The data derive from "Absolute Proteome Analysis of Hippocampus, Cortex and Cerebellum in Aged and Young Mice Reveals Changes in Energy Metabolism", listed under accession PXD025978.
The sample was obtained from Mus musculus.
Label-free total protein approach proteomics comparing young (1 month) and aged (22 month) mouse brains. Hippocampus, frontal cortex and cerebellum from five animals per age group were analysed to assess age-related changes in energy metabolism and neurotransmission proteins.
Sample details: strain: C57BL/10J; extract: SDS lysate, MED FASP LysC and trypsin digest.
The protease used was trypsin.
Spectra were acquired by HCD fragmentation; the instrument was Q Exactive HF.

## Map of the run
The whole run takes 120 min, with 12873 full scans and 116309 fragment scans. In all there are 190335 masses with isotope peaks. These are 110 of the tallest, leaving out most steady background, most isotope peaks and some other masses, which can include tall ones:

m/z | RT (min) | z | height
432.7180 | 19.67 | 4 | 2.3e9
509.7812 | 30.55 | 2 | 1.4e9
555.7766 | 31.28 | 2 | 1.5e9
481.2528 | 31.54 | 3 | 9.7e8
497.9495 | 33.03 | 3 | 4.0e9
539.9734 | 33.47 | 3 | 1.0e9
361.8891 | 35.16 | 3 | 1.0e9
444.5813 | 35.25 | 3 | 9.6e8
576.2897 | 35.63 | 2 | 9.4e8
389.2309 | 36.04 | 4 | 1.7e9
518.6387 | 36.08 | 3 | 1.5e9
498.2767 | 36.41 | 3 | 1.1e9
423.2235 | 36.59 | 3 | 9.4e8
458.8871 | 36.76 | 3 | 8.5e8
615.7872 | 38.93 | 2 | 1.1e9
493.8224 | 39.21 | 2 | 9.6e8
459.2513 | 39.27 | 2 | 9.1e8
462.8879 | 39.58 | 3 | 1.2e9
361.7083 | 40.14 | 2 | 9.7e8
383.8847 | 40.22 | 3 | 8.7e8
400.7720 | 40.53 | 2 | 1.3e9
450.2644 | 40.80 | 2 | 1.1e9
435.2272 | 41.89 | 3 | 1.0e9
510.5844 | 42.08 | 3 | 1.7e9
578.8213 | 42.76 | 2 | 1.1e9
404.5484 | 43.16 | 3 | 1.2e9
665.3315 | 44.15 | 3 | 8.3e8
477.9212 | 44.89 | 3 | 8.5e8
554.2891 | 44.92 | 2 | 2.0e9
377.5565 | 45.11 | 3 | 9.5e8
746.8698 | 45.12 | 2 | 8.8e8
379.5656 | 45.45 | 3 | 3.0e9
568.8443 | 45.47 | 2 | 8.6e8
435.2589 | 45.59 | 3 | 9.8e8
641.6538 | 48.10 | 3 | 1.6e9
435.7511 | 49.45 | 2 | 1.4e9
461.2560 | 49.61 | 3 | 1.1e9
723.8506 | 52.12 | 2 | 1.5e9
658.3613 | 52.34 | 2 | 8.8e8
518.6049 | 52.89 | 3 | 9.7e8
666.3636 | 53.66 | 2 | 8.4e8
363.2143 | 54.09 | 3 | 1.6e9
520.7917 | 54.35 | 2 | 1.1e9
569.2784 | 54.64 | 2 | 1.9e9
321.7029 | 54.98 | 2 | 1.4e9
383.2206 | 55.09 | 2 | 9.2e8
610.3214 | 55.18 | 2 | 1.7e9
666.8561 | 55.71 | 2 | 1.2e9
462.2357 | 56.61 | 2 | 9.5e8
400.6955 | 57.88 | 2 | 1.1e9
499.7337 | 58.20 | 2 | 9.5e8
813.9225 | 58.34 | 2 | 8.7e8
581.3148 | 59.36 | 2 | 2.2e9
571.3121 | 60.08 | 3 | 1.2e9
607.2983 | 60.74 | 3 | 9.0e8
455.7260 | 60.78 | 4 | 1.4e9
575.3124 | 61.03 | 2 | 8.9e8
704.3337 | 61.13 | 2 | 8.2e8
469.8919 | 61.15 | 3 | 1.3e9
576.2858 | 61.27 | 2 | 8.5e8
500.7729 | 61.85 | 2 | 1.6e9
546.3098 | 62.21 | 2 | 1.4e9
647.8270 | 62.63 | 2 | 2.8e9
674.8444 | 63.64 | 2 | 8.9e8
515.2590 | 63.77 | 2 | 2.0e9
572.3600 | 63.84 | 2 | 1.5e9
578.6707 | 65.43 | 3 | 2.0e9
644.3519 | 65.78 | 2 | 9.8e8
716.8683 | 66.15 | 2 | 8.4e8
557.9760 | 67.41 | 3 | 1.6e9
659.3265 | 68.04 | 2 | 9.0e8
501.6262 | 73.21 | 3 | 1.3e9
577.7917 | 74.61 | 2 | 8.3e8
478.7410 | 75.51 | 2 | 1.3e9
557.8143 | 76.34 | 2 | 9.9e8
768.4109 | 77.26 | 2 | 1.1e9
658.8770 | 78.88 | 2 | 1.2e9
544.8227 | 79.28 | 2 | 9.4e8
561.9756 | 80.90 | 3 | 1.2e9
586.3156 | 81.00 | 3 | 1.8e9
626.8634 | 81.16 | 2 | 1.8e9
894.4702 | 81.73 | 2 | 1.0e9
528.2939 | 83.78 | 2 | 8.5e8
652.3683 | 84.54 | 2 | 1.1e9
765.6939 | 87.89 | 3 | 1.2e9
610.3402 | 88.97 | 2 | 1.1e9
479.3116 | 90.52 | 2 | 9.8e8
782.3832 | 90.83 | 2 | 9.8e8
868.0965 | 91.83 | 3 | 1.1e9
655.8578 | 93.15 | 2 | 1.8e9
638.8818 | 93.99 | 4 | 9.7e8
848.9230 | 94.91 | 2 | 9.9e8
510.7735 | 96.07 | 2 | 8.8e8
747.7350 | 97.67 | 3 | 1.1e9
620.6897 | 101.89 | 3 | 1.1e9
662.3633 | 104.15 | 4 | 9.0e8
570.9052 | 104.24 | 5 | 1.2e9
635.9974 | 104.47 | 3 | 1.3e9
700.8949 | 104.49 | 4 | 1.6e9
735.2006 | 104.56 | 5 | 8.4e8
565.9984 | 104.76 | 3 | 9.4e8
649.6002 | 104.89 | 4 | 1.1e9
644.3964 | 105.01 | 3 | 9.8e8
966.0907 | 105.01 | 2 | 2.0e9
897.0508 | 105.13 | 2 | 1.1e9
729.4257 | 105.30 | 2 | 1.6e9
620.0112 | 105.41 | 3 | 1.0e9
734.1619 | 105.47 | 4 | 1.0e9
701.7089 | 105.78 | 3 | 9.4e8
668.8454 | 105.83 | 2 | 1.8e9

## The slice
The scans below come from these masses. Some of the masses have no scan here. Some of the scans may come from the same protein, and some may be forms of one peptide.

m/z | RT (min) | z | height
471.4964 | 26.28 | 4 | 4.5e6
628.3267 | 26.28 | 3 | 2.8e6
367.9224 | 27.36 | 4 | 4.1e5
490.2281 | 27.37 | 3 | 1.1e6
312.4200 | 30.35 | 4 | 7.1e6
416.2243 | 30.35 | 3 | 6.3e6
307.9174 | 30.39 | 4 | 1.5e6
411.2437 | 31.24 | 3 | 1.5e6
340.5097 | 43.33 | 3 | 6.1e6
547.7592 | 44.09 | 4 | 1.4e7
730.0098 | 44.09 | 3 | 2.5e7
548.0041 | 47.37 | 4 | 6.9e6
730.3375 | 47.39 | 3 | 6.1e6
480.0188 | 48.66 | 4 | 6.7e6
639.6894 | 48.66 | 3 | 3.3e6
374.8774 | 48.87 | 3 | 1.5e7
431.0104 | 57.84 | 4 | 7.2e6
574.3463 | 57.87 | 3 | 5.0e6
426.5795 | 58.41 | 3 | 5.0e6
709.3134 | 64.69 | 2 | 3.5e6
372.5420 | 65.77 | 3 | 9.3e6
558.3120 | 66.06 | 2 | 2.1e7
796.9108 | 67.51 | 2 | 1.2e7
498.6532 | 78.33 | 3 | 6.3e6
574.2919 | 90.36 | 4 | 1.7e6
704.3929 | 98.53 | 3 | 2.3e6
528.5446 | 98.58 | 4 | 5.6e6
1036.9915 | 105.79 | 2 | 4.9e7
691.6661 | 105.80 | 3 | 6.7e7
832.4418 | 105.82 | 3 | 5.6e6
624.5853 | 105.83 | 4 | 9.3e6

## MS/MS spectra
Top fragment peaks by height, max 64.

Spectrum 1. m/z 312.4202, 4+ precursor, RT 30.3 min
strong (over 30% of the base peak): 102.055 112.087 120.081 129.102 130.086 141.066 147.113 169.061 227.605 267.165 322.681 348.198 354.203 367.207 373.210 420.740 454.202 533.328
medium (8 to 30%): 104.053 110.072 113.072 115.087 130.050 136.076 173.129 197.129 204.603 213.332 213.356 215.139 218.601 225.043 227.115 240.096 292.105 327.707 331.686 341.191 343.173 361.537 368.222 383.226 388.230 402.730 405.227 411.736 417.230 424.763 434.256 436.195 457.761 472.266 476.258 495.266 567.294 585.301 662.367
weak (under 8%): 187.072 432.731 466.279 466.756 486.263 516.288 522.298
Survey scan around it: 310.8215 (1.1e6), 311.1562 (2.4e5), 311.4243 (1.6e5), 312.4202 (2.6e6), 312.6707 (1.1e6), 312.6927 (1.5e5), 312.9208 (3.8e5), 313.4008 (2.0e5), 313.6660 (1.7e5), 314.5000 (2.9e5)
Annotated peaks: 147.113 = y1 | 434.256 = y3 | 533.328 = y4 | 267.165 = y4(2+) | 662.367 = y5 | 331.686 = y5(2+) | 388.230 = y6(2+) | 466.279 = y7(2+) | 354.203 = y8(3+) | 373.210 = y9(3+) | 187.072 = b2 | 585.301 = b5 | 129.102 = y1-18 | 130.086 = y1-17 | 417.230 = y3-17 | 322.681 = y5-18(2+) | 169.061 = b2-18 | 454.202 = b4-18 | 227.605 = b4-18(2+) | 567.294 = b5-18 | 476.258 = b8-18(2+) | 102.055 = a1 | 343.173 = int GER | 104.053 = immonium M | 112.087 = immonium R-17
Interpretation: EGERLEVRMK
Estimated probability: 99%
Could also be: n/a
Protein: Cytoplasmic FMR1-interacting protein 2 (Cyfip2, Q5SQX6)

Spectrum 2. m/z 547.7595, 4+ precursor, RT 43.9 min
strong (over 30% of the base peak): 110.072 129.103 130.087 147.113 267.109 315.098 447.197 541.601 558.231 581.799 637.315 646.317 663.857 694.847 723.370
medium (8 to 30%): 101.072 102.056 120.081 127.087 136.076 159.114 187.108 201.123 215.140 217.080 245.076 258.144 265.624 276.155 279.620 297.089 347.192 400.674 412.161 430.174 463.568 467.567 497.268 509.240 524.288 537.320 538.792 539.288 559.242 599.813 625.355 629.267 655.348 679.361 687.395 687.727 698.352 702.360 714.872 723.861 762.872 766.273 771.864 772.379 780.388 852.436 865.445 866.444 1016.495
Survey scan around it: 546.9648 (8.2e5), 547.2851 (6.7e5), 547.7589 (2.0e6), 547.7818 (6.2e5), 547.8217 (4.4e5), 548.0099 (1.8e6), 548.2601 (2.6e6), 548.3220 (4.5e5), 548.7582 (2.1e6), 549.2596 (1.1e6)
Annotated peaks: 147.113 = y1 | 276.155 = y2 | 347.192 = y3 | 524.288 = y9(2+) | 581.799 = y10(2+) | 646.317 = y11(2+) | 694.847 = y12(2+) | 463.568 = y12(3+) | 780.388 = y14(2+) | 267.109 = b2 | 430.174 = b3 | 558.231 = b4 | 279.620 = b4(2+) | 629.267 = b5 | 400.674 = b7(2+) | 129.103 = y1-18 | 130.087 = y1-17 | 258.144 = y2-18 | 637.315 = y11-18(2+) | 771.864 = y14-17(2+) | 412.161 = b3-18 | 217.080 = int ED-28 | 245.076 = int ED | 101.072 = immonium Q | 102.056 = immonium E | 110.072 = immonium H | 136.076 = immonium Y
Interpretation: HEYQANGPEDLNRTCIAEK
Estimated probability: 99%
Could also be: n/a
Protein: Destrin (Dstn, Q9R0P5)

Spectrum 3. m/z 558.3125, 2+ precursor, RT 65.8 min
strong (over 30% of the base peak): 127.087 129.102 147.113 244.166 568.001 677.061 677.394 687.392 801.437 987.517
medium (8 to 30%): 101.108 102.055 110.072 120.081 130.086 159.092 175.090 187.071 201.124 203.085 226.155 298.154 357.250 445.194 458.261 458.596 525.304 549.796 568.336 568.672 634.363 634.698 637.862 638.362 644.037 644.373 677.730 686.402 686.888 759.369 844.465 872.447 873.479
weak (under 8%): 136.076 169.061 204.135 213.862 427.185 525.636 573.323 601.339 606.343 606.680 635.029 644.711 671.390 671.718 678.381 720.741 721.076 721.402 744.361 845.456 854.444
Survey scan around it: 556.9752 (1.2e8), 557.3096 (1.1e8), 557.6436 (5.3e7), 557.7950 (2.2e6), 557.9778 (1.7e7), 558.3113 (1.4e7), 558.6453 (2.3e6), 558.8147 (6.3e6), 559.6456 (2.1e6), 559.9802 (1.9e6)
Annotated peaks: 147.113 = y1 | 244.166 = y2 | 357.250 = y3 | 573.323 = y5 | 686.402 = y6 | 801.437 = y7 | 987.517 = y8 | 759.369 = b6 | 872.447 = b7 | 129.102 = y1-18 | 130.086 = y1-17 | 226.155 = y2-18 | 298.154 = b2-17 | 854.444 = b7-18 | 101.108 = a1 | 549.796 = prec-17(2+) | 445.194 = int DLSE | 102.055 = immonium E | 159.092 = immonium W
Interpretation: KWDLSELPK
Estimated probability: 99%
Could also be: n/a
Protein: Probable ATP-dependent RNA helicase DDX17 (Ddx17, Q501J6)

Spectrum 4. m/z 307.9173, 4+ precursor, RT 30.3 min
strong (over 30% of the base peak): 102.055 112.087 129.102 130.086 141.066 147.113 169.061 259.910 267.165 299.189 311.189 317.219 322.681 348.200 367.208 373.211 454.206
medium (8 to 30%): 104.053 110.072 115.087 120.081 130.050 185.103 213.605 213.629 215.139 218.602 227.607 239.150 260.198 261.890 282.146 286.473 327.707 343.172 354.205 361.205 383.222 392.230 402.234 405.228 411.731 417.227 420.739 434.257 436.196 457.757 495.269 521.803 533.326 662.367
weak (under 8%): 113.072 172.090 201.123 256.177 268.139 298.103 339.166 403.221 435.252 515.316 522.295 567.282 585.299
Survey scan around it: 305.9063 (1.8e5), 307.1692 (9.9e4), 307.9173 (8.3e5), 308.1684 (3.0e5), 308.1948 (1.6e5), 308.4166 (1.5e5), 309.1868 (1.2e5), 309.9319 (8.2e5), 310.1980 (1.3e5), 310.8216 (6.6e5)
Relative to scan 1, the neutral mass is about 18.01 Da lighter. The peaks in common include scan 1's y1, y3, y4, y4(2+) and y5. Shifted by that mass, divided by the ion's charge: scan 1's b5 to 567.282, y8(3+) to 348.200, y9(3+) to 367.208.
Annotated peaks: 147.113 = y1 | 434.257 = y3 | 533.326 = y4 | 267.165 = y4(2+) | 662.367 = y5 | 311.189 = y7(3+) | 521.803 = y8(2+) | 348.200 = y8(3+) | 367.208 = y9(3+) | 298.103 = b3 | 454.206 = b4 | 227.607 = b4(2+) | 567.282 = b5 | 129.102 = y1-18 | 130.086 = y1-17 | 417.227 = y3-17 | 515.316 = y4-18 | 322.681 = y5-18(2+) | 169.061 = b2-18 | 436.196 = b4-18 | 218.602 = b4-18(2+) | 102.055 = a1 | 256.177 = int VR | 268.139 = int E(-18.01)R | 104.053 = immonium M | 112.087 = immonium R-17
Interpretation: EGE(-18.01)RLEVRMK
Estimated probability: 55%
Could also be: E(-18.01)GERLEVRMK (confidence 20%); EGERLE(-18.01)VRMK (confidence 15%); none of these (confidence 10%)
The peaks do not settle the modification site.
Protein: Cytoplasmic FMR1-interacting protein 2 (Cyfip2, Q5SQX6)

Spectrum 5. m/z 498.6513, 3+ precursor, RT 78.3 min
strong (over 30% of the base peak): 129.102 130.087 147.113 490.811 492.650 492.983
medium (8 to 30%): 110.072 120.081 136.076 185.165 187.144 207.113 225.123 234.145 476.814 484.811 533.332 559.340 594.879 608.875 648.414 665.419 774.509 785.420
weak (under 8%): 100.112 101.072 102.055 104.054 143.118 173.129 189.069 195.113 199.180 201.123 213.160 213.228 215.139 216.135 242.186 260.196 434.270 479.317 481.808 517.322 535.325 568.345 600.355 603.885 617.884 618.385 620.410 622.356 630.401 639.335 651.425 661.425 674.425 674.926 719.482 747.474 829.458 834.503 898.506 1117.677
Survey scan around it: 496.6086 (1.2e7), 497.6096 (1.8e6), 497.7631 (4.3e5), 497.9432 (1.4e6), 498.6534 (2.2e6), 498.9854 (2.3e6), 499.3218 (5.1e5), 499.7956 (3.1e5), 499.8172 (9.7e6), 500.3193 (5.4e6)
Annotated peaks: -
Interpretation: no confident match

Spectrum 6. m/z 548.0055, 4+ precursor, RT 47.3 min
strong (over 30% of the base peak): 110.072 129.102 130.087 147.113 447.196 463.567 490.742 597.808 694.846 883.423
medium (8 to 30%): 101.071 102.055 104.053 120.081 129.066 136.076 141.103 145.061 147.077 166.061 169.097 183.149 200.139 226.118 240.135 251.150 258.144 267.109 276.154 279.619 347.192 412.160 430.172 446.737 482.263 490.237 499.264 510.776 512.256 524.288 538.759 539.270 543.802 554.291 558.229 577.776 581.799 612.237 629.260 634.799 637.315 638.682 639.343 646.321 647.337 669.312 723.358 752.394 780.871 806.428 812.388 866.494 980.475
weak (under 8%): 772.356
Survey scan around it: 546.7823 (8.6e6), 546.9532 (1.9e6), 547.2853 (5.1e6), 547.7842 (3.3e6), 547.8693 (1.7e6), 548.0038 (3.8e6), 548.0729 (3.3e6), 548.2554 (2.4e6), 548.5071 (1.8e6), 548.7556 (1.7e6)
Relative to scan 2, this peptide measures about 0.98 Da heavier. Recurring here: that scan's y1, y2, y3, y9(2+), y10(2+), y11(2+), y12(2+) and y12(3+). Shifted by that mass, divided by the ion's charge: scan 2's y14(2+) to 780.871.
Annotated peaks: 147.113 = y1 | 276.154 = y2 | 347.192 = y3 | 524.288 = y9(2+) | 581.799 = y10(2+) | 646.321 = y11(2+) | 694.846 = y12(2+) | 463.567 = y12(3+) | 723.358 = y13(2+) | 780.871 = y14(2+) | 267.109 = b2 | 430.172 = b3 | 558.229 = b4 | 279.619 = b4(2+) | 129.102 = y1-18 | 130.087 = y1-17 | 258.144 = y2-18 | 637.315 = y11-18(2+) | 772.356 = y14-17(2+) | 412.160 = b3-18 | 612.237 = b5-17 | 499.264 = int DLNR | 101.071 = immonium Q | 102.055 = immonium E | 110.072 = immonium H | 136.076 = immonium Y
Interpretation: HEYQAN(+0.98)GPEDLNRTCIAEK
Estimated probability: 99%
Could also be: n/a
Protein: Destrin (Dstn, Q9R0P5)

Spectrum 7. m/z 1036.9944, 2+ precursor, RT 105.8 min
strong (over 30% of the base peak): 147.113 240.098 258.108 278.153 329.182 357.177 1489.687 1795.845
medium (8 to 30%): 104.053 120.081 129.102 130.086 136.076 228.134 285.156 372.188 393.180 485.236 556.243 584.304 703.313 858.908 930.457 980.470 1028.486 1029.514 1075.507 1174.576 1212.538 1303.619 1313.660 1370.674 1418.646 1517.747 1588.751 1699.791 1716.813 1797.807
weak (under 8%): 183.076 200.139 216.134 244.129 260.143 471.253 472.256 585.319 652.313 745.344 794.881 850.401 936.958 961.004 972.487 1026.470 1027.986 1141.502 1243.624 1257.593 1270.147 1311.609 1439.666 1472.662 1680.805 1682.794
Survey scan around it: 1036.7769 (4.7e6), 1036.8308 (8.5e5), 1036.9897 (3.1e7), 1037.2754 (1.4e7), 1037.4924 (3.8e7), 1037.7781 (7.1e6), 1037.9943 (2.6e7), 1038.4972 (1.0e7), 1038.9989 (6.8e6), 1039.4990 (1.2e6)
Annotated peaks: 147.113 = y1 | 278.153 = y2 | 393.180 = y3 | 556.243 = y4 | 703.313 = y5 | 1075.507 = y8 | 1174.576 = y9 | 1303.619 = y10 | 652.313 = y10(2+) | 1418.646 = y11 | 1489.687 = y12 | 745.344 = y12(2+) | 1588.751 = y13 | 794.881 = y13(2+) | 1716.813 = y14 | 858.908 = y14(2+) | 936.958 = y16(2+) | 980.470 = y17(2+) | 258.108 = b3 | 357.177 = b4 | 485.236 = b5 | 584.304 = b6 | 1257.593 = b12 | 1370.674 = b13 | 1517.747 = b14 | 1680.805 = b15 | 1795.845 = b16 | 129.102 = y1-18 | 130.086 = y1-17 | 260.143 = y2-18 | 1472.662 = y12-17 | 1699.791 = y14-17 | 850.401 = y14-17(2+) | 183.076 = b2-18 | 240.098 = b3-18 | 329.182 = a4 | 1027.986 = prec-18(2+) | 1028.486 = prec-17(2+) | 200.139 = int VQ-28 | 228.134 = int VQ | 244.129 = int SGV | 285.156 = int GVQ | 372.188 = int SGVQ | 104.053 = immonium M | 120.081 = immonium F | 136.076 = immonium Y
Interpretation: (+42.01)-ASGVQVADEVCRIFYDMK
Estimated probability: 99%
Could also be: n/a
Protein: Destrin (Dstn, Q9R0P5)

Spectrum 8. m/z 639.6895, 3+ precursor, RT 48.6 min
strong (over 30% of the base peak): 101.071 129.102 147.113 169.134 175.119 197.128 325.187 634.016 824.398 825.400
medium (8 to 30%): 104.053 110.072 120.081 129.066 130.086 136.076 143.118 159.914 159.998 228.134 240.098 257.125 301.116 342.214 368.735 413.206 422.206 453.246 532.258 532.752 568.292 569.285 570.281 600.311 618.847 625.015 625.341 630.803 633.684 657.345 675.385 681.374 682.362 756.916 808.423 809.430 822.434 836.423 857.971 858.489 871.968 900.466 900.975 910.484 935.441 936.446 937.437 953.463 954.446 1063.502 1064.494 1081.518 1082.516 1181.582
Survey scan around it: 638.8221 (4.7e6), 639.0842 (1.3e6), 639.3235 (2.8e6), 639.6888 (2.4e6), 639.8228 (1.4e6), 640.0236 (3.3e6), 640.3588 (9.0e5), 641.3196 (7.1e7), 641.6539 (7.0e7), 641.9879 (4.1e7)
Annotated peaks: 175.119 = y1 | 568.292 = y4 | 681.374 = y5 | 809.430 = y6 | 910.484 = y7 | 1181.582 = y10 | 197.128 = b2 | 368.735 = b7(2+) | 618.847 = b12(2+) | 675.385 = b13(2+) | 756.916 = b14(2+) | 822.434 = b15(2+) | 871.968 = b16(2+) | 900.975 = y16-17(2+) | 169.134 = a2 | 633.684 = prec-18(3+) | 634.016 = prec-17(3+) | 228.134 = int AVG | 325.187 = int AVGP | 101.071 = immonium Q | 104.053 = immonium M | 136.076 = immonium Y
Interpretation: VPRRAVGPSSTQLYMVR
Estimated probability: 99%
Could also be: n/a
Protein: Cytoplasmic FMR1-interacting protein 2 (Cyfip2, Q5SQX6) (or a close relative)

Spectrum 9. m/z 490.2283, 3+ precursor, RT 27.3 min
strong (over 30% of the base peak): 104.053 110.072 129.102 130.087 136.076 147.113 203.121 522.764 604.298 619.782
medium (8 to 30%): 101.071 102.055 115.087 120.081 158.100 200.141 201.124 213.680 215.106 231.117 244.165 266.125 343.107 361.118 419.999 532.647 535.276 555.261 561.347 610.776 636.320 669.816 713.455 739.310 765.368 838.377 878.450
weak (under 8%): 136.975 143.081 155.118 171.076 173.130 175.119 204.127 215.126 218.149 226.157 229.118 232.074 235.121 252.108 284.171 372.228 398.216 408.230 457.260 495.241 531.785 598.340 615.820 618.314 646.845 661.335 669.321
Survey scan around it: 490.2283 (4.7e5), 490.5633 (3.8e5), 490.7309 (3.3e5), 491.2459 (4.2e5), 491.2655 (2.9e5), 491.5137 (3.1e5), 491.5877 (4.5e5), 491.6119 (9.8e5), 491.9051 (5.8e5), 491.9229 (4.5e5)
Annotated peaks: 147.113 = y1 | 284.171 = y2 | 398.216 = y3 | 535.276 = y4 | 636.320 = y5 | 765.368 = y6 | 878.450 = y7 | 555.261 = y9(2+) | 619.782 = y10(2+) | 669.321 = y11(2+) | 231.117 = b2 | 129.102 = y1-18 | 130.087 = y1-17 | 618.314 = y5-18 | 495.241 = y8-17(2+) | 610.776 = y10-18(2+) | 203.121 = a2 | 201.124 = int VE-28 | 229.118 = int VE | 232.074 = int CQ | 252.108 = int HN | 343.107 = int ECQ-18 | 361.118 = int ECQ | 101.071 = immonium Q | 102.055 = immonium E | 104.053 = immonium M | 110.072 = immonium H
Interpretation: MVECQLETHNHK
Estimated probability: 99%
Could also be: n/a
Protein: Serine/threonine-protein kinase WNK2 (Wnk2, Q3UH66)

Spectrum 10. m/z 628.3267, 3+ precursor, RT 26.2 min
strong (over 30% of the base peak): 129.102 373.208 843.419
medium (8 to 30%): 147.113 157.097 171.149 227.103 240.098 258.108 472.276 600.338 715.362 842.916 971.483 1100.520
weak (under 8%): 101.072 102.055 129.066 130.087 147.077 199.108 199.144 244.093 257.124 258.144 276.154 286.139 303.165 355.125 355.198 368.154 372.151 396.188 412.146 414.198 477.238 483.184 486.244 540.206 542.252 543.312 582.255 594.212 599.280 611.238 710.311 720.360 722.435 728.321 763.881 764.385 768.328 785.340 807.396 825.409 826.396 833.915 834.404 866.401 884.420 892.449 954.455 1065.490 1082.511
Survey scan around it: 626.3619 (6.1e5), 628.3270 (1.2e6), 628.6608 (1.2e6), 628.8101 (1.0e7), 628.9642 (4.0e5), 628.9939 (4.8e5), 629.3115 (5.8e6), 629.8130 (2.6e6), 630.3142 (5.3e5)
Annotated peaks: 147.113 = y1 | 720.360 = y14(2+) | 763.881 = y15(2+) | 807.396 = y16(2+) | 842.916 = y17(2+) | 892.449 = y18(2+) | 199.144 = b2 | 129.102 = y1-18 | 130.087 = y1-17 | 833.915 = y17-18(2+) | 834.404 = y17-17(2+) | 171.149 = a2 | 764.385 = y15(2+) M+1
Interpretation: VVASSTGHLSDSSRGPPTK
Estimated probability: 90%
Could also be: n/a
Protein: Serine/threonine-protein kinase WNK2 (Wnk2, Q3UH66)
Likely co-fragmented peptide: GVEQQDGAVPEK/2 at m/z 628.81, with 157.097 = b2 | 276.154 = y2 | 286.139 = b3 | 373.208 = y3 | 414.198 = b4 | 472.276 = y4 | 542.252 = b5 | 543.312 = y5 | 600.338 = y6 | 715.362 = y7 | 785.340 = b8 | 843.419 = y8 | 971.483 = y9 | 1100.520 = y10

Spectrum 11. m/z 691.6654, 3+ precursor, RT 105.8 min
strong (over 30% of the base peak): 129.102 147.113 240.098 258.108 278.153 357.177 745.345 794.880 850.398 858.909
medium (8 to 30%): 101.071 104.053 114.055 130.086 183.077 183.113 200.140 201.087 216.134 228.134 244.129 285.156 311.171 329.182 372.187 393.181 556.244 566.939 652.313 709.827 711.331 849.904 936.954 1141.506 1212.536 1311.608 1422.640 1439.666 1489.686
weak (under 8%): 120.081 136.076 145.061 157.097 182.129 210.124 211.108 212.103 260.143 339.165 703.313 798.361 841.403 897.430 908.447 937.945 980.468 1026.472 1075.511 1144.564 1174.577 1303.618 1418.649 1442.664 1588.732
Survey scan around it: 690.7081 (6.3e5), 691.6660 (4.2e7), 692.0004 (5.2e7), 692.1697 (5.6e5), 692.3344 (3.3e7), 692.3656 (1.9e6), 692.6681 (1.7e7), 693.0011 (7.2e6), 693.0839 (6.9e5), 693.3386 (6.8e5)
Same neutral mass as scan 7, at another charge and at about the same time. Recurring here: scan 7's y10(2+), y11, y12, y12(2+), y13(2+), y14(2+), y16(2+) and y17(2+).
Annotated peaks: 147.113 = y1 | 278.153 = y2 | 393.181 = y3 | 556.244 = y4 | 703.313 = y5 | 1075.511 = y8 | 1174.577 = y9 | 1303.618 = y10 | 652.313 = y10(2+) | 1418.649 = y11 | 709.827 = y11(2+) | 1489.686 = y12 | 745.345 = y12(2+) | 794.880 = y13(2+) | 858.909 = y14(2+) | 908.447 = y15(2+) | 936.954 = y16(2+) | 980.468 = y17(2+) | 114.055 = b1 | 201.087 = b2 | 258.108 = b3 | 357.177 = b4 | 129.102 = y1-18 | 130.086 = y1-17 | 260.143 = y2-18 | 849.904 = y14-18(2+) | 850.398 = y14-17(2+) | 183.077 = b2-18 | 240.098 = b3-18 | 339.165 = b4-18 | 329.182 = a4 | 145.061 = int SG | 157.097 = int GV | 200.140 = int VQ-28 | 228.134 = int VQ | 244.129 = int SGV | 285.156 = int GVQ | 372.187 = int SGVQ | 101.071 = immonium Q | 104.053 = immonium M | 120.081 = immonium F | 136.076 = immonium Y
Interpretation: (+42.01)-ASGVQVADEVCRIFYDMK
Estimated probability: 99%
Could also be: n/a
Protein: Destrin (Dstn, Q9R0P5)

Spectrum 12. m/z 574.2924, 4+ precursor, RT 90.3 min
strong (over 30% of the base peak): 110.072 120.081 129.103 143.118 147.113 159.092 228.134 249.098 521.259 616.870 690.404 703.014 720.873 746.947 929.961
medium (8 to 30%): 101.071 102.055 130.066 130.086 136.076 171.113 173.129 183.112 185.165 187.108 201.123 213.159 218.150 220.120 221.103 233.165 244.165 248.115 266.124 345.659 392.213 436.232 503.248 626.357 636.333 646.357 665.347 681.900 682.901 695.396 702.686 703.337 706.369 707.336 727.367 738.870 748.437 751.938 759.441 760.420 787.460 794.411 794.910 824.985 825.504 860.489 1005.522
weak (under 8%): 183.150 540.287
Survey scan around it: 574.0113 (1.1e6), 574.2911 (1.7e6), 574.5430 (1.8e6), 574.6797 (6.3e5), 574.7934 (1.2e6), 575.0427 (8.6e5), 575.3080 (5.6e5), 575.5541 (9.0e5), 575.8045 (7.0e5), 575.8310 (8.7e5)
Annotated peaks: 147.113 = y1 | 218.150 = y2 | 392.213 = y4 | 521.259 = y5 | 707.336 = y6 | 929.961 = y15(2+) | 171.113 = b2 | 436.232 = b4 | 720.873 = b12(2+) | 794.411 = b13(2+) | 129.103 = y1-18 | 130.086 = y1-17 | 201.123 = y2-17 | 503.248 = y5-18 | 345.659 = y6-17(2+) | 143.118 = a2 | 185.165 = int IV-28 | 213.159 = int IV | 228.134 = int NI | 266.124 = int QH | 101.071 = immonium Q | 102.055 = immonium E | 110.072 = immonium H | 120.081 = immonium F | 136.076 = immonium Y | 159.092 = immonium W | 794.910 = b13(2+) M+1
Interpretation: GLQHPNIVRFYDFWESSAK
Estimated probability: 99%
Could also be: n/a
Protein: Serine/threonine-protein kinase WNK2 (Wnk2, Q3UH66)

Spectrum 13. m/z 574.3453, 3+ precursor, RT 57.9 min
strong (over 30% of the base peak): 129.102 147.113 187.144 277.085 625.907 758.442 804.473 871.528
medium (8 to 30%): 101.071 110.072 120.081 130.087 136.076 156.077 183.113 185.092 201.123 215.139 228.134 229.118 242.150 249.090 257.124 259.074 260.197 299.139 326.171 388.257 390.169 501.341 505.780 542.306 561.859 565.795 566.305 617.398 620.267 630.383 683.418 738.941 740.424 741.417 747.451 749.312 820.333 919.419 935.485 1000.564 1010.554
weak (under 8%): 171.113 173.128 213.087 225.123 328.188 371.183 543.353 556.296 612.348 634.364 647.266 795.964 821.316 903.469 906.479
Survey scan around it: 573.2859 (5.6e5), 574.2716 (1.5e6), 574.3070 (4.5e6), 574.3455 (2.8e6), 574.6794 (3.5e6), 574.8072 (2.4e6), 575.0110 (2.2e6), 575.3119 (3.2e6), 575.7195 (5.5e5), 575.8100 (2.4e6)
Annotated peaks: 147.113 = y1 | 260.197 = y2 | 187.144 = y3(2+) | 625.907 = y11(2+) | 683.418 = y12(2+) | 747.451 = y13(2+) | 804.473 = y14(2+) | 228.134 = b2 | 129.102 = y1-18 | 130.087 = y1-17 | 617.398 = y11-17(2+) | 738.941 = y13-17(2+) | 795.964 = y14-17(2+) | 326.171 = int DPL | 101.071 = immonium Q
Interpretation: INQDPLGIQGRRILK
Estimated probability: 99%
Could also be: n/a
Protein: Alpha-N-acetylgalactosaminidase (Naga, Q9QWR8)
Likely co-fragmented peptide: M(+15.99)ELQEIQLK/2 at m/z 574.31, with 277.085 = b2 | 388.257 = y3 | 390.169 = b3 | 501.341 = y4 | 630.383 = y5 | 647.266 = b5 | 758.442 = y6 | 871.528 = y7 | 1000.564 = y8

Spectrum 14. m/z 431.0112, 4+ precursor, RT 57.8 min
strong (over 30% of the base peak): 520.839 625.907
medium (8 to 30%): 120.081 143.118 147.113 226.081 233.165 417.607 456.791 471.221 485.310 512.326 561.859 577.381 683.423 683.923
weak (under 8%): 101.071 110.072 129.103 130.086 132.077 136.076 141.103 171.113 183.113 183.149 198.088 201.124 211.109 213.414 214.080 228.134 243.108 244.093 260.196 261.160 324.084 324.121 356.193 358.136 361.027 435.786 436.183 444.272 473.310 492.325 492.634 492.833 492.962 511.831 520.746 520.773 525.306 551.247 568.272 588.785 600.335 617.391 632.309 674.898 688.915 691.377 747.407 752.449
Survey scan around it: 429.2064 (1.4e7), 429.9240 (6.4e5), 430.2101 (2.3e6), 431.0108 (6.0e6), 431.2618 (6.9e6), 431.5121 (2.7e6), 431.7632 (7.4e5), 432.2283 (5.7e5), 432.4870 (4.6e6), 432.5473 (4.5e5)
Same neutral mass as scan 13, at another charge and at about the same time. The peaks in common include scan 13's b2, y1, y2, y11(2+) and y12(2+).
Annotated peaks: 147.113 = y1 | 260.196 = y2 | 435.786 = y7(2+) | 492.325 = y8(2+) | 520.839 = y9(2+) | 577.381 = y10(2+) | 625.907 = y11(2+) | 417.607 = y11(3+) | 683.423 = y12(2+) | 228.134 = b2 | 356.193 = b3 | 471.221 = b4 | 568.272 = b5 | 129.103 = y1-18 | 130.086 = y1-17 | 512.326 = y9-17(2+) | 617.391 = y11-17(2+) | 211.109 = b2-17 | 551.247 = b5-17 | 143.118 = int LG-28 | 171.113 = int LG | 243.108 = int NQ | 244.093 = int QD | 358.136 = int NQD | 101.071 = immonium Q | 683.923 = y12(2+) M+1
Interpretation: INQDPLGIQGRRILK
Estimated probability: 99%
Could also be: n/a
Protein: Alpha-N-acetylgalactosaminidase (Naga, Q9QWR8)

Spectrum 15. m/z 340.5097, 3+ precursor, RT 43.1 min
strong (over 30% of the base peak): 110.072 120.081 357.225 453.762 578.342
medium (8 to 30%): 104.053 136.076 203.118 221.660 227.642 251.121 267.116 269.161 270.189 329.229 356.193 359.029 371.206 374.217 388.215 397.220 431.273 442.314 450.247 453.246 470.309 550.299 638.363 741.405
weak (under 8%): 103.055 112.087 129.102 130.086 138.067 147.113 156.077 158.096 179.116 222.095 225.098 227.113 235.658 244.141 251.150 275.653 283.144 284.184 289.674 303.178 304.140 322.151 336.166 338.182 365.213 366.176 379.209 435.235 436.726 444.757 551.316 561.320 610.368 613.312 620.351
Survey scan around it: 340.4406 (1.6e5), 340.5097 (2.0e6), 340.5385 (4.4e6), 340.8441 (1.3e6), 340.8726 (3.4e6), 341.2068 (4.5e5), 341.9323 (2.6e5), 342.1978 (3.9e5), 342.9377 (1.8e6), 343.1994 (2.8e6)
Annotated peaks: 147.113 = y1 | 431.273 = y3 | 578.342 = y4 | 289.674 = y4(2+) | 741.405 = y5 | 371.206 = y5(2+) | 436.726 = y6(2+) | 129.102 = y1-18 | 130.086 = y1-17 | 561.320 = y4-17 | 251.121 = a2 | 104.053 = immonium M | 112.087 = immonium R-17 | 120.081 = immonium F | 136.076 = immonium Y
Interpretation: FMYFQRK
Estimated probability: 99%
Could also be: n/a
Protein: Cytoplasmic FMR1-interacting protein 2 (Cyfip2, Q5SQX6)
Likely co-fragmented peptide: LSRLPPSHL/3 at m/z 340.54, with 269.161 = y2 | 356.193 = y3 | 357.225 = b3 | 453.246 = y4 | 470.309 = b4 | 550.299 = y5

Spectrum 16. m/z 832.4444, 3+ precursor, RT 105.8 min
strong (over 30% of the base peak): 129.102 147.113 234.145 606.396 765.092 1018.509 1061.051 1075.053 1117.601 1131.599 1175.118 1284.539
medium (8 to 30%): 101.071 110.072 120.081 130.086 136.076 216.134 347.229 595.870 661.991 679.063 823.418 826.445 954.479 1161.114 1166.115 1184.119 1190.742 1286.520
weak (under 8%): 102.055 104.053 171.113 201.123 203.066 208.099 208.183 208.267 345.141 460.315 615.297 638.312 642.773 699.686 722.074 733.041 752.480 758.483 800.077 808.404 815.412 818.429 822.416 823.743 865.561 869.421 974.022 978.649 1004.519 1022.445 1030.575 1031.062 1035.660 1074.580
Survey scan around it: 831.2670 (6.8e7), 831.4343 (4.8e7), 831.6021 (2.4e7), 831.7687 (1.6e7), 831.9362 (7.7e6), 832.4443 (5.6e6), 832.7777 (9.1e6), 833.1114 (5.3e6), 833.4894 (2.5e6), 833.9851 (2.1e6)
Annotated peaks: 147.113 = y1 | 234.145 = y2 | 347.229 = y3 | 460.315 = y4 | 758.483 = y7 | 606.396 = y11(2+) | 722.074 = y18(3+) | 765.092 = y19(3+) | 203.066 = b2 | 1022.445 = b8 | 1284.539 = b10 | 642.773 = b10(2+) | 869.421 = b14(2+) | 954.479 = b16(2+) | 1018.509 = b17(2+) | 1075.053 = b18(2+) | 1131.599 = b19(2+) | 1175.118 = b20(2+) | 129.102 = y1-18 | 130.086 = y1-17 | 216.134 = y2-18 | 1166.115 = b20-18(2+) | 826.445 = prec-18(3+) | 171.113 = int GL | 201.123 = int LS | 101.071 = immonium Q | 102.055 = immonium E | 120.081 = immonium F | 136.076 = immonium Y
Interpretation: SDEEYRELFDLALRGLQLLSK
Estimated probability: 90%
Could also be: n/a
Protein: Cytoplasmic FMR1-interacting protein 2 (Cyfip2, Q5SQX6)

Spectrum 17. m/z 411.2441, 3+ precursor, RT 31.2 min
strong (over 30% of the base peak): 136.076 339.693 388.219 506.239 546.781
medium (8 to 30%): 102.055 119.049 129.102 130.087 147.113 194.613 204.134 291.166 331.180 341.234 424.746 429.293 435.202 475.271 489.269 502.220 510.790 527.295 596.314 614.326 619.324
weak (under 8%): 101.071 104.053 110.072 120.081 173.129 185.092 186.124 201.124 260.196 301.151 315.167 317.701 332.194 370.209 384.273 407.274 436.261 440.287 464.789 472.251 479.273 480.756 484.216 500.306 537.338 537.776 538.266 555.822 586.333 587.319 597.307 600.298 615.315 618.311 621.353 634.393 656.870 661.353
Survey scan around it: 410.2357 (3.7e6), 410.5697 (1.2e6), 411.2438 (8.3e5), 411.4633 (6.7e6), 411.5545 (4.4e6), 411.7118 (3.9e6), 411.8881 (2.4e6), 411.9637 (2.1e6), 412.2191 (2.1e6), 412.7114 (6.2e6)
Annotated peaks: 147.113 = y1 | 440.287 = y4 | 537.338 = y5 | 634.393 = y6 | 317.701 = y6(2+) | 129.102 = y1-18 | 130.087 = y1-17 | 479.273 = b5-18
Interpretation: RAAPTTPPPPVK
Estimated probability: 90%
Could also be: n/a
Protein: NCK-interacting protein with SH3 domain (Nckipsd, Q9ESJ4)

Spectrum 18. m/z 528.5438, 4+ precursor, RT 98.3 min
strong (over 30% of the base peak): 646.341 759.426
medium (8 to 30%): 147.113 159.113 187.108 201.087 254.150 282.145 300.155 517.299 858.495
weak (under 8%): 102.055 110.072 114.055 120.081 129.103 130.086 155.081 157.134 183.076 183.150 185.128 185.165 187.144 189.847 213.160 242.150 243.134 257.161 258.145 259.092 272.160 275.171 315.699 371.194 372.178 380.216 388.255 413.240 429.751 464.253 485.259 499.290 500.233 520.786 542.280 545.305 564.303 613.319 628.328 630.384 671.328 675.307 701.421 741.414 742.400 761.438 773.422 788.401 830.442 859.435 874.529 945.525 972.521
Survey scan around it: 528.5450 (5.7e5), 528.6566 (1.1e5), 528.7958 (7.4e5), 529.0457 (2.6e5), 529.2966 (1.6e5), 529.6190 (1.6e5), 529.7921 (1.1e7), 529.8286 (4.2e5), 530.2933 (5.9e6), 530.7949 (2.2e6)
Annotated peaks: 147.113 = y1 | 675.307 = y5 | 788.401 = y6 | 859.435 = y7 | 972.521 = y8 | 485.259 = y13(3+) | 545.305 = b5 | 773.422 = b7 | 830.442 = b8 | 464.253 = b9(2+) | 520.786 = b10(2+) | 129.103 = y1-18 | 130.086 = y1-17 | 187.144 = a2 | 102.055 = immonium E | 110.072 = immonium H | 120.081 = immonium F
Interpretation: TLRSSLDGPIVLAIEDFHK
Estimated probability: 90%
Could also be: n/a
Protein: Cytoplasmic FMR1-interacting protein 2 (Cyfip2, Q5SQX6)

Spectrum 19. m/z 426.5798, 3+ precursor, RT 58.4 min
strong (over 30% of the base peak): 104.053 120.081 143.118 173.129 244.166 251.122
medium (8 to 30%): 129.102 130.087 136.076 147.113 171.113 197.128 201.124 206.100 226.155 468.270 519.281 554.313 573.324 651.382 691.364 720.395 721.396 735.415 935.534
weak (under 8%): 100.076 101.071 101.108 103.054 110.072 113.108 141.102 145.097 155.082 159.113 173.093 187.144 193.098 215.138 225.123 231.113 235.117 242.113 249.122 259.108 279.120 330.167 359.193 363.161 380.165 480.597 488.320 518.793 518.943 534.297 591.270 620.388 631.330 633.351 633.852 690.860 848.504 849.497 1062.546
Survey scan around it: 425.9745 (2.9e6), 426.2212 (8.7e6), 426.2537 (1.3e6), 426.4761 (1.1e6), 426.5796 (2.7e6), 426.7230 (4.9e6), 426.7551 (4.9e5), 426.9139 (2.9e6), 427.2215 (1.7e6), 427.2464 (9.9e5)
Annotated peaks: 147.113 = y1 | 620.388 = y5 | 735.415 = y6 | 848.504 = y7 | 935.534 = y8 | 468.270 = y8(2+) | 518.793 = y9(2+) | 554.313 = y10(2+) | 171.113 = b2 | 129.102 = y1-18 | 130.087 = y1-17 | 143.118 = a2 | 101.108 = immonium K | 120.081 = immonium F
Interpretation: AVATSLDGRFLK
Estimated probability: 99%
Could also be: n/a
Protein: Serine/threonine-protein kinase WNK2 (Wnk2, Q3UH66)
Likely co-fragmented peptide: MFTIDPK/2 at m/z 426.22, with 244.166 = y2 | 359.193 = y3 | 380.165 = b3 | 573.324 = y5 | 720.395 = y6

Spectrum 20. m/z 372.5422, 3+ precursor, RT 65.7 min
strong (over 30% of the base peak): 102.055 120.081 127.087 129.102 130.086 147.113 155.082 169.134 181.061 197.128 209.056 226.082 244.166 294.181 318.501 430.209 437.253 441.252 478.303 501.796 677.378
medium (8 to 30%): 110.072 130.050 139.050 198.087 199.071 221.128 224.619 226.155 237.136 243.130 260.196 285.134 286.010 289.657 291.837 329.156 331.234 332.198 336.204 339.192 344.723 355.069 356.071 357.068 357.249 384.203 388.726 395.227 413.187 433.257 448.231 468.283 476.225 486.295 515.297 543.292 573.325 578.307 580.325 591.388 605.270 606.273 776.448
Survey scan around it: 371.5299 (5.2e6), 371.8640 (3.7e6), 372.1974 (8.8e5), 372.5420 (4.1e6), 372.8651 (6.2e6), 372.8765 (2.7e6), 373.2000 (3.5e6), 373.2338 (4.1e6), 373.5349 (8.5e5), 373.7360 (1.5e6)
The same neutral mass as scan 3, at another charge and at about the same time. Shared peaks include that scan's y1, y2, y3 and y5.
Annotated peaks: 147.113 = y1 | 244.166 = y2 | 357.249 = y3 | 486.295 = y4 | 573.325 = y5 | 430.209 = b3 | 543.292 = b4 | 129.102 = y1-18 | 130.086 = y1-17 | 226.155 = y2-18 | 468.283 = y4-18 | 515.297 = a4 | 102.055 = immonium E
Interpretation: KWDLSELPK
Estimated probability: 99%
Could also be: n/a
Protein: Probable ATP-dependent RNA helicase DDX17 (Ddx17, Q501J6)
Likely co-fragmented peptide: DRGFELTFK/3 at m/z 371.53, with 294.181 = y2 | 329.156 = b3 | 395.227 = y3 | 476.225 = b4 | 605.270 = b5

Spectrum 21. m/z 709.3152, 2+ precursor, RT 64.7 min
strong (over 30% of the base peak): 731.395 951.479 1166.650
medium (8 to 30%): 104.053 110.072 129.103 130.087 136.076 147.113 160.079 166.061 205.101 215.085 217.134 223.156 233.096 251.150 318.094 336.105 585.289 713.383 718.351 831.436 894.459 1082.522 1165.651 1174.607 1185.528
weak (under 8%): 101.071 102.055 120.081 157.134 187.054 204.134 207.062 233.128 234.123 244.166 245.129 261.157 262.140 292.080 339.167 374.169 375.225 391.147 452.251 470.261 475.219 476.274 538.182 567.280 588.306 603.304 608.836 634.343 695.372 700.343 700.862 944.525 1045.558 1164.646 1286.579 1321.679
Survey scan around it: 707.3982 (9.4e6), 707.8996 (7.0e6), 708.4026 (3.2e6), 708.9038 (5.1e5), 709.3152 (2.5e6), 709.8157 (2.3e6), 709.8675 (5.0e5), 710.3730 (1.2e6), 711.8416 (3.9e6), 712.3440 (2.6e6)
Annotated peaks: 147.113 = y1 | 262.140 = y2 | 375.225 = y3 | 476.274 = y4 | 634.343 = y6 | 731.395 = y7 | 894.459 = y8 | 951.479 = y9 | 1082.522 = y10 | 1185.528 = y11 | 1286.579 = y12 | 233.096 = b2 | 336.105 = b3 | 129.103 = y1-18 | 130.087 = y1-17 | 713.383 = y7-18 | 215.085 = b2-18 | 318.094 = b3-18 | 205.101 = a2 | 292.080 = int CMG | 470.261 = int PGTTL | 585.289 = int PGTTLD | 104.053 = immonium M | 136.076 = immonium Y
Interpretation: MTCMGYPGTTLDK
Estimated probability: 99%
Could also be: n/a
Protein: Alpha-N-acetylgalactosaminidase (Naga, Q9QWR8)

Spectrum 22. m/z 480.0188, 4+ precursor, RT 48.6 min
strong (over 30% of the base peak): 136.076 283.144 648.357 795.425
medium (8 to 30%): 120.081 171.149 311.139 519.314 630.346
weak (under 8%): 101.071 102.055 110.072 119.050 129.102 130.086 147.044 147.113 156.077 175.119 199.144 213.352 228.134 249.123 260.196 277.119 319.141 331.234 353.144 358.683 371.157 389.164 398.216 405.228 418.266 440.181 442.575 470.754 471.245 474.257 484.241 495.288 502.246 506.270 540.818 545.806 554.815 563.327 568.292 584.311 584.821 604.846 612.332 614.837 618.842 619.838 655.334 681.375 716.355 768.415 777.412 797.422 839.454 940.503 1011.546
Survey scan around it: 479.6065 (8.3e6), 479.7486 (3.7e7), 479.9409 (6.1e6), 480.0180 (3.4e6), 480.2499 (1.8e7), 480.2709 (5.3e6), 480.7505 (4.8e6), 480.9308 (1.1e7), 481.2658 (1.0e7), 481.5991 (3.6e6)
Same neutral mass as scan 8, at another charge and at about the same time. Recurring here: scan 8's b12(2+), y1, y4 and y5.
Annotated peaks: 175.119 = y1 | 405.228 = y3 | 568.292 = y4 | 681.375 = y5 | 554.815 = b11(2+) | 618.842 = b12(2+) | 495.288 = b10-18(2+) | 545.806 = b11-18(2+) | 228.134 = int AVG | 101.071 = immonium Q | 136.076 = immonium Y
Interpretation: VPRRAVGPSSTQLYMVR
Estimated probability: 90%
Could also be: n/a
Protein: Cytoplasmic FMR1-interacting protein 2 (Cyfip2, Q5SQX6) (or a close relative)
Likely co-fragmented peptide: VVAGVATALAHKYH/3 at m/z 479.61, with 156.077 = y1 | 199.144 = b2 | 319.141 = y2 | 655.334 = y5 | 768.415 = y6 | 839.454 = y7 | 940.503 = y8

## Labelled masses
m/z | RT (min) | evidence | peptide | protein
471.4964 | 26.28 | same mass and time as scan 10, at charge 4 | VVASSTGHLSDSSRGPPTK | Wnk2
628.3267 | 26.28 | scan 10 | VVASSTGHLSDSSRGPPTK | Wnk2
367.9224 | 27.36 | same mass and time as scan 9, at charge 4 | MVECQLETHNHK | Wnk2
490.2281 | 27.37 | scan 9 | MVECQLETHNHK | Wnk2
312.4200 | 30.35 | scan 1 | EGERLEVRMK | Cyfip2
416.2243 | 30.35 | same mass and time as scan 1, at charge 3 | EGERLEVRMK | Cyfip2
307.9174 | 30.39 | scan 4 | EGE(-18.01)RLEVRMK (site uncertain) | Cyfip2
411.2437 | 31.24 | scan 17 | RAAPTTPPPPVK | Nckipsd
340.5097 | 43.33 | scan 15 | FMYFQRK | Cyfip2
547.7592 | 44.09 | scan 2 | HEYQANGPEDLNRTCIAEK | Dstn
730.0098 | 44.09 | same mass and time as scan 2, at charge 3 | HEYQANGPEDLNRTCIAEK | Dstn
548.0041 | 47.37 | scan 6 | HEYQAN(+0.98)GPEDLNRTCIAEK | Dstn
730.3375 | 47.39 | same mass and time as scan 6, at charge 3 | HEYQAN(+0.98)GPEDLNRTCIAEK | Dstn
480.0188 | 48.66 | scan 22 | VPRRAVGPSSTQLYMVR | Cyfip2 (or a close relative)
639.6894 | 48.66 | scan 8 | VPRRAVGPSSTQLYMVR | Cyfip2 (or a close relative)
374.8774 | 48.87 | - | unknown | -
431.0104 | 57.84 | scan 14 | INQDPLGIQGRRILK | Naga
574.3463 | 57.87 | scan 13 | INQDPLGIQGRRILK | Naga
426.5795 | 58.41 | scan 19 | AVATSLDGRFLK | Wnk2
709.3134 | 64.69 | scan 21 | MTCMGYPGTTLDK | Naga
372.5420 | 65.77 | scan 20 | KWDLSELPK | Ddx17
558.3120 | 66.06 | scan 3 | KWDLSELPK | Ddx17
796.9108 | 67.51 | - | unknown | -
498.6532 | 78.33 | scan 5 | unknown | -
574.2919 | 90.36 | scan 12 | GLQHPNIVRFYDFWESSAK | Wnk2
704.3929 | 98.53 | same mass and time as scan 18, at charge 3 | TLRSSLDGPIVLAIEDFHK | Cyfip2
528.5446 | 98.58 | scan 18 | TLRSSLDGPIVLAIEDFHK | Cyfip2
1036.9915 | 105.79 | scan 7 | (+42.01)-ASGVQVADEVCRIFYDMK | Dstn
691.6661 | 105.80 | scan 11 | (+42.01)-ASGVQVADEVCRIFYDMK | Dstn
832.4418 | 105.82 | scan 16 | SDEEYRELFDLALRGLQLLSK | Cyfip2
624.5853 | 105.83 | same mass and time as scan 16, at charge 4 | SDEEYRELFDLALRGLQLLSK | Cyfip2

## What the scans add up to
- Scans 1, 4, 8, 15, 16, 18 and 22: 5 peptides of Cytoplasmic FMR1-interacting protein 2 (Cyfip2, Q5SQX6). These scans cover residues 125-131, 382-402, 546-562, 578-596 and 1038-1047 of its 1253 residues. 1 of the peptides could also come from a close relative.
- Scans 2, 6, 7 and 11: 2 peptides of Destrin (Dstn, Q9R0P5). These scans cover residues 2-19 and 133-151 of its 165 residues.
- Scans 9, 10, 12 and 19: 4 peptides of Serine/threonine-protein kinase WNK2 (Wnk2, Q3UH66). These scans cover residues 185-196, 248-266, 1149-1160 and 1914-1932 of its 2149 residues.
- Scans 13, 14 and 21: 2 peptides of Alpha-N-acetylgalactosaminidase (Naga, Q9QWR8). These scans cover residues 125-137 and 305-319 of its 415 residues.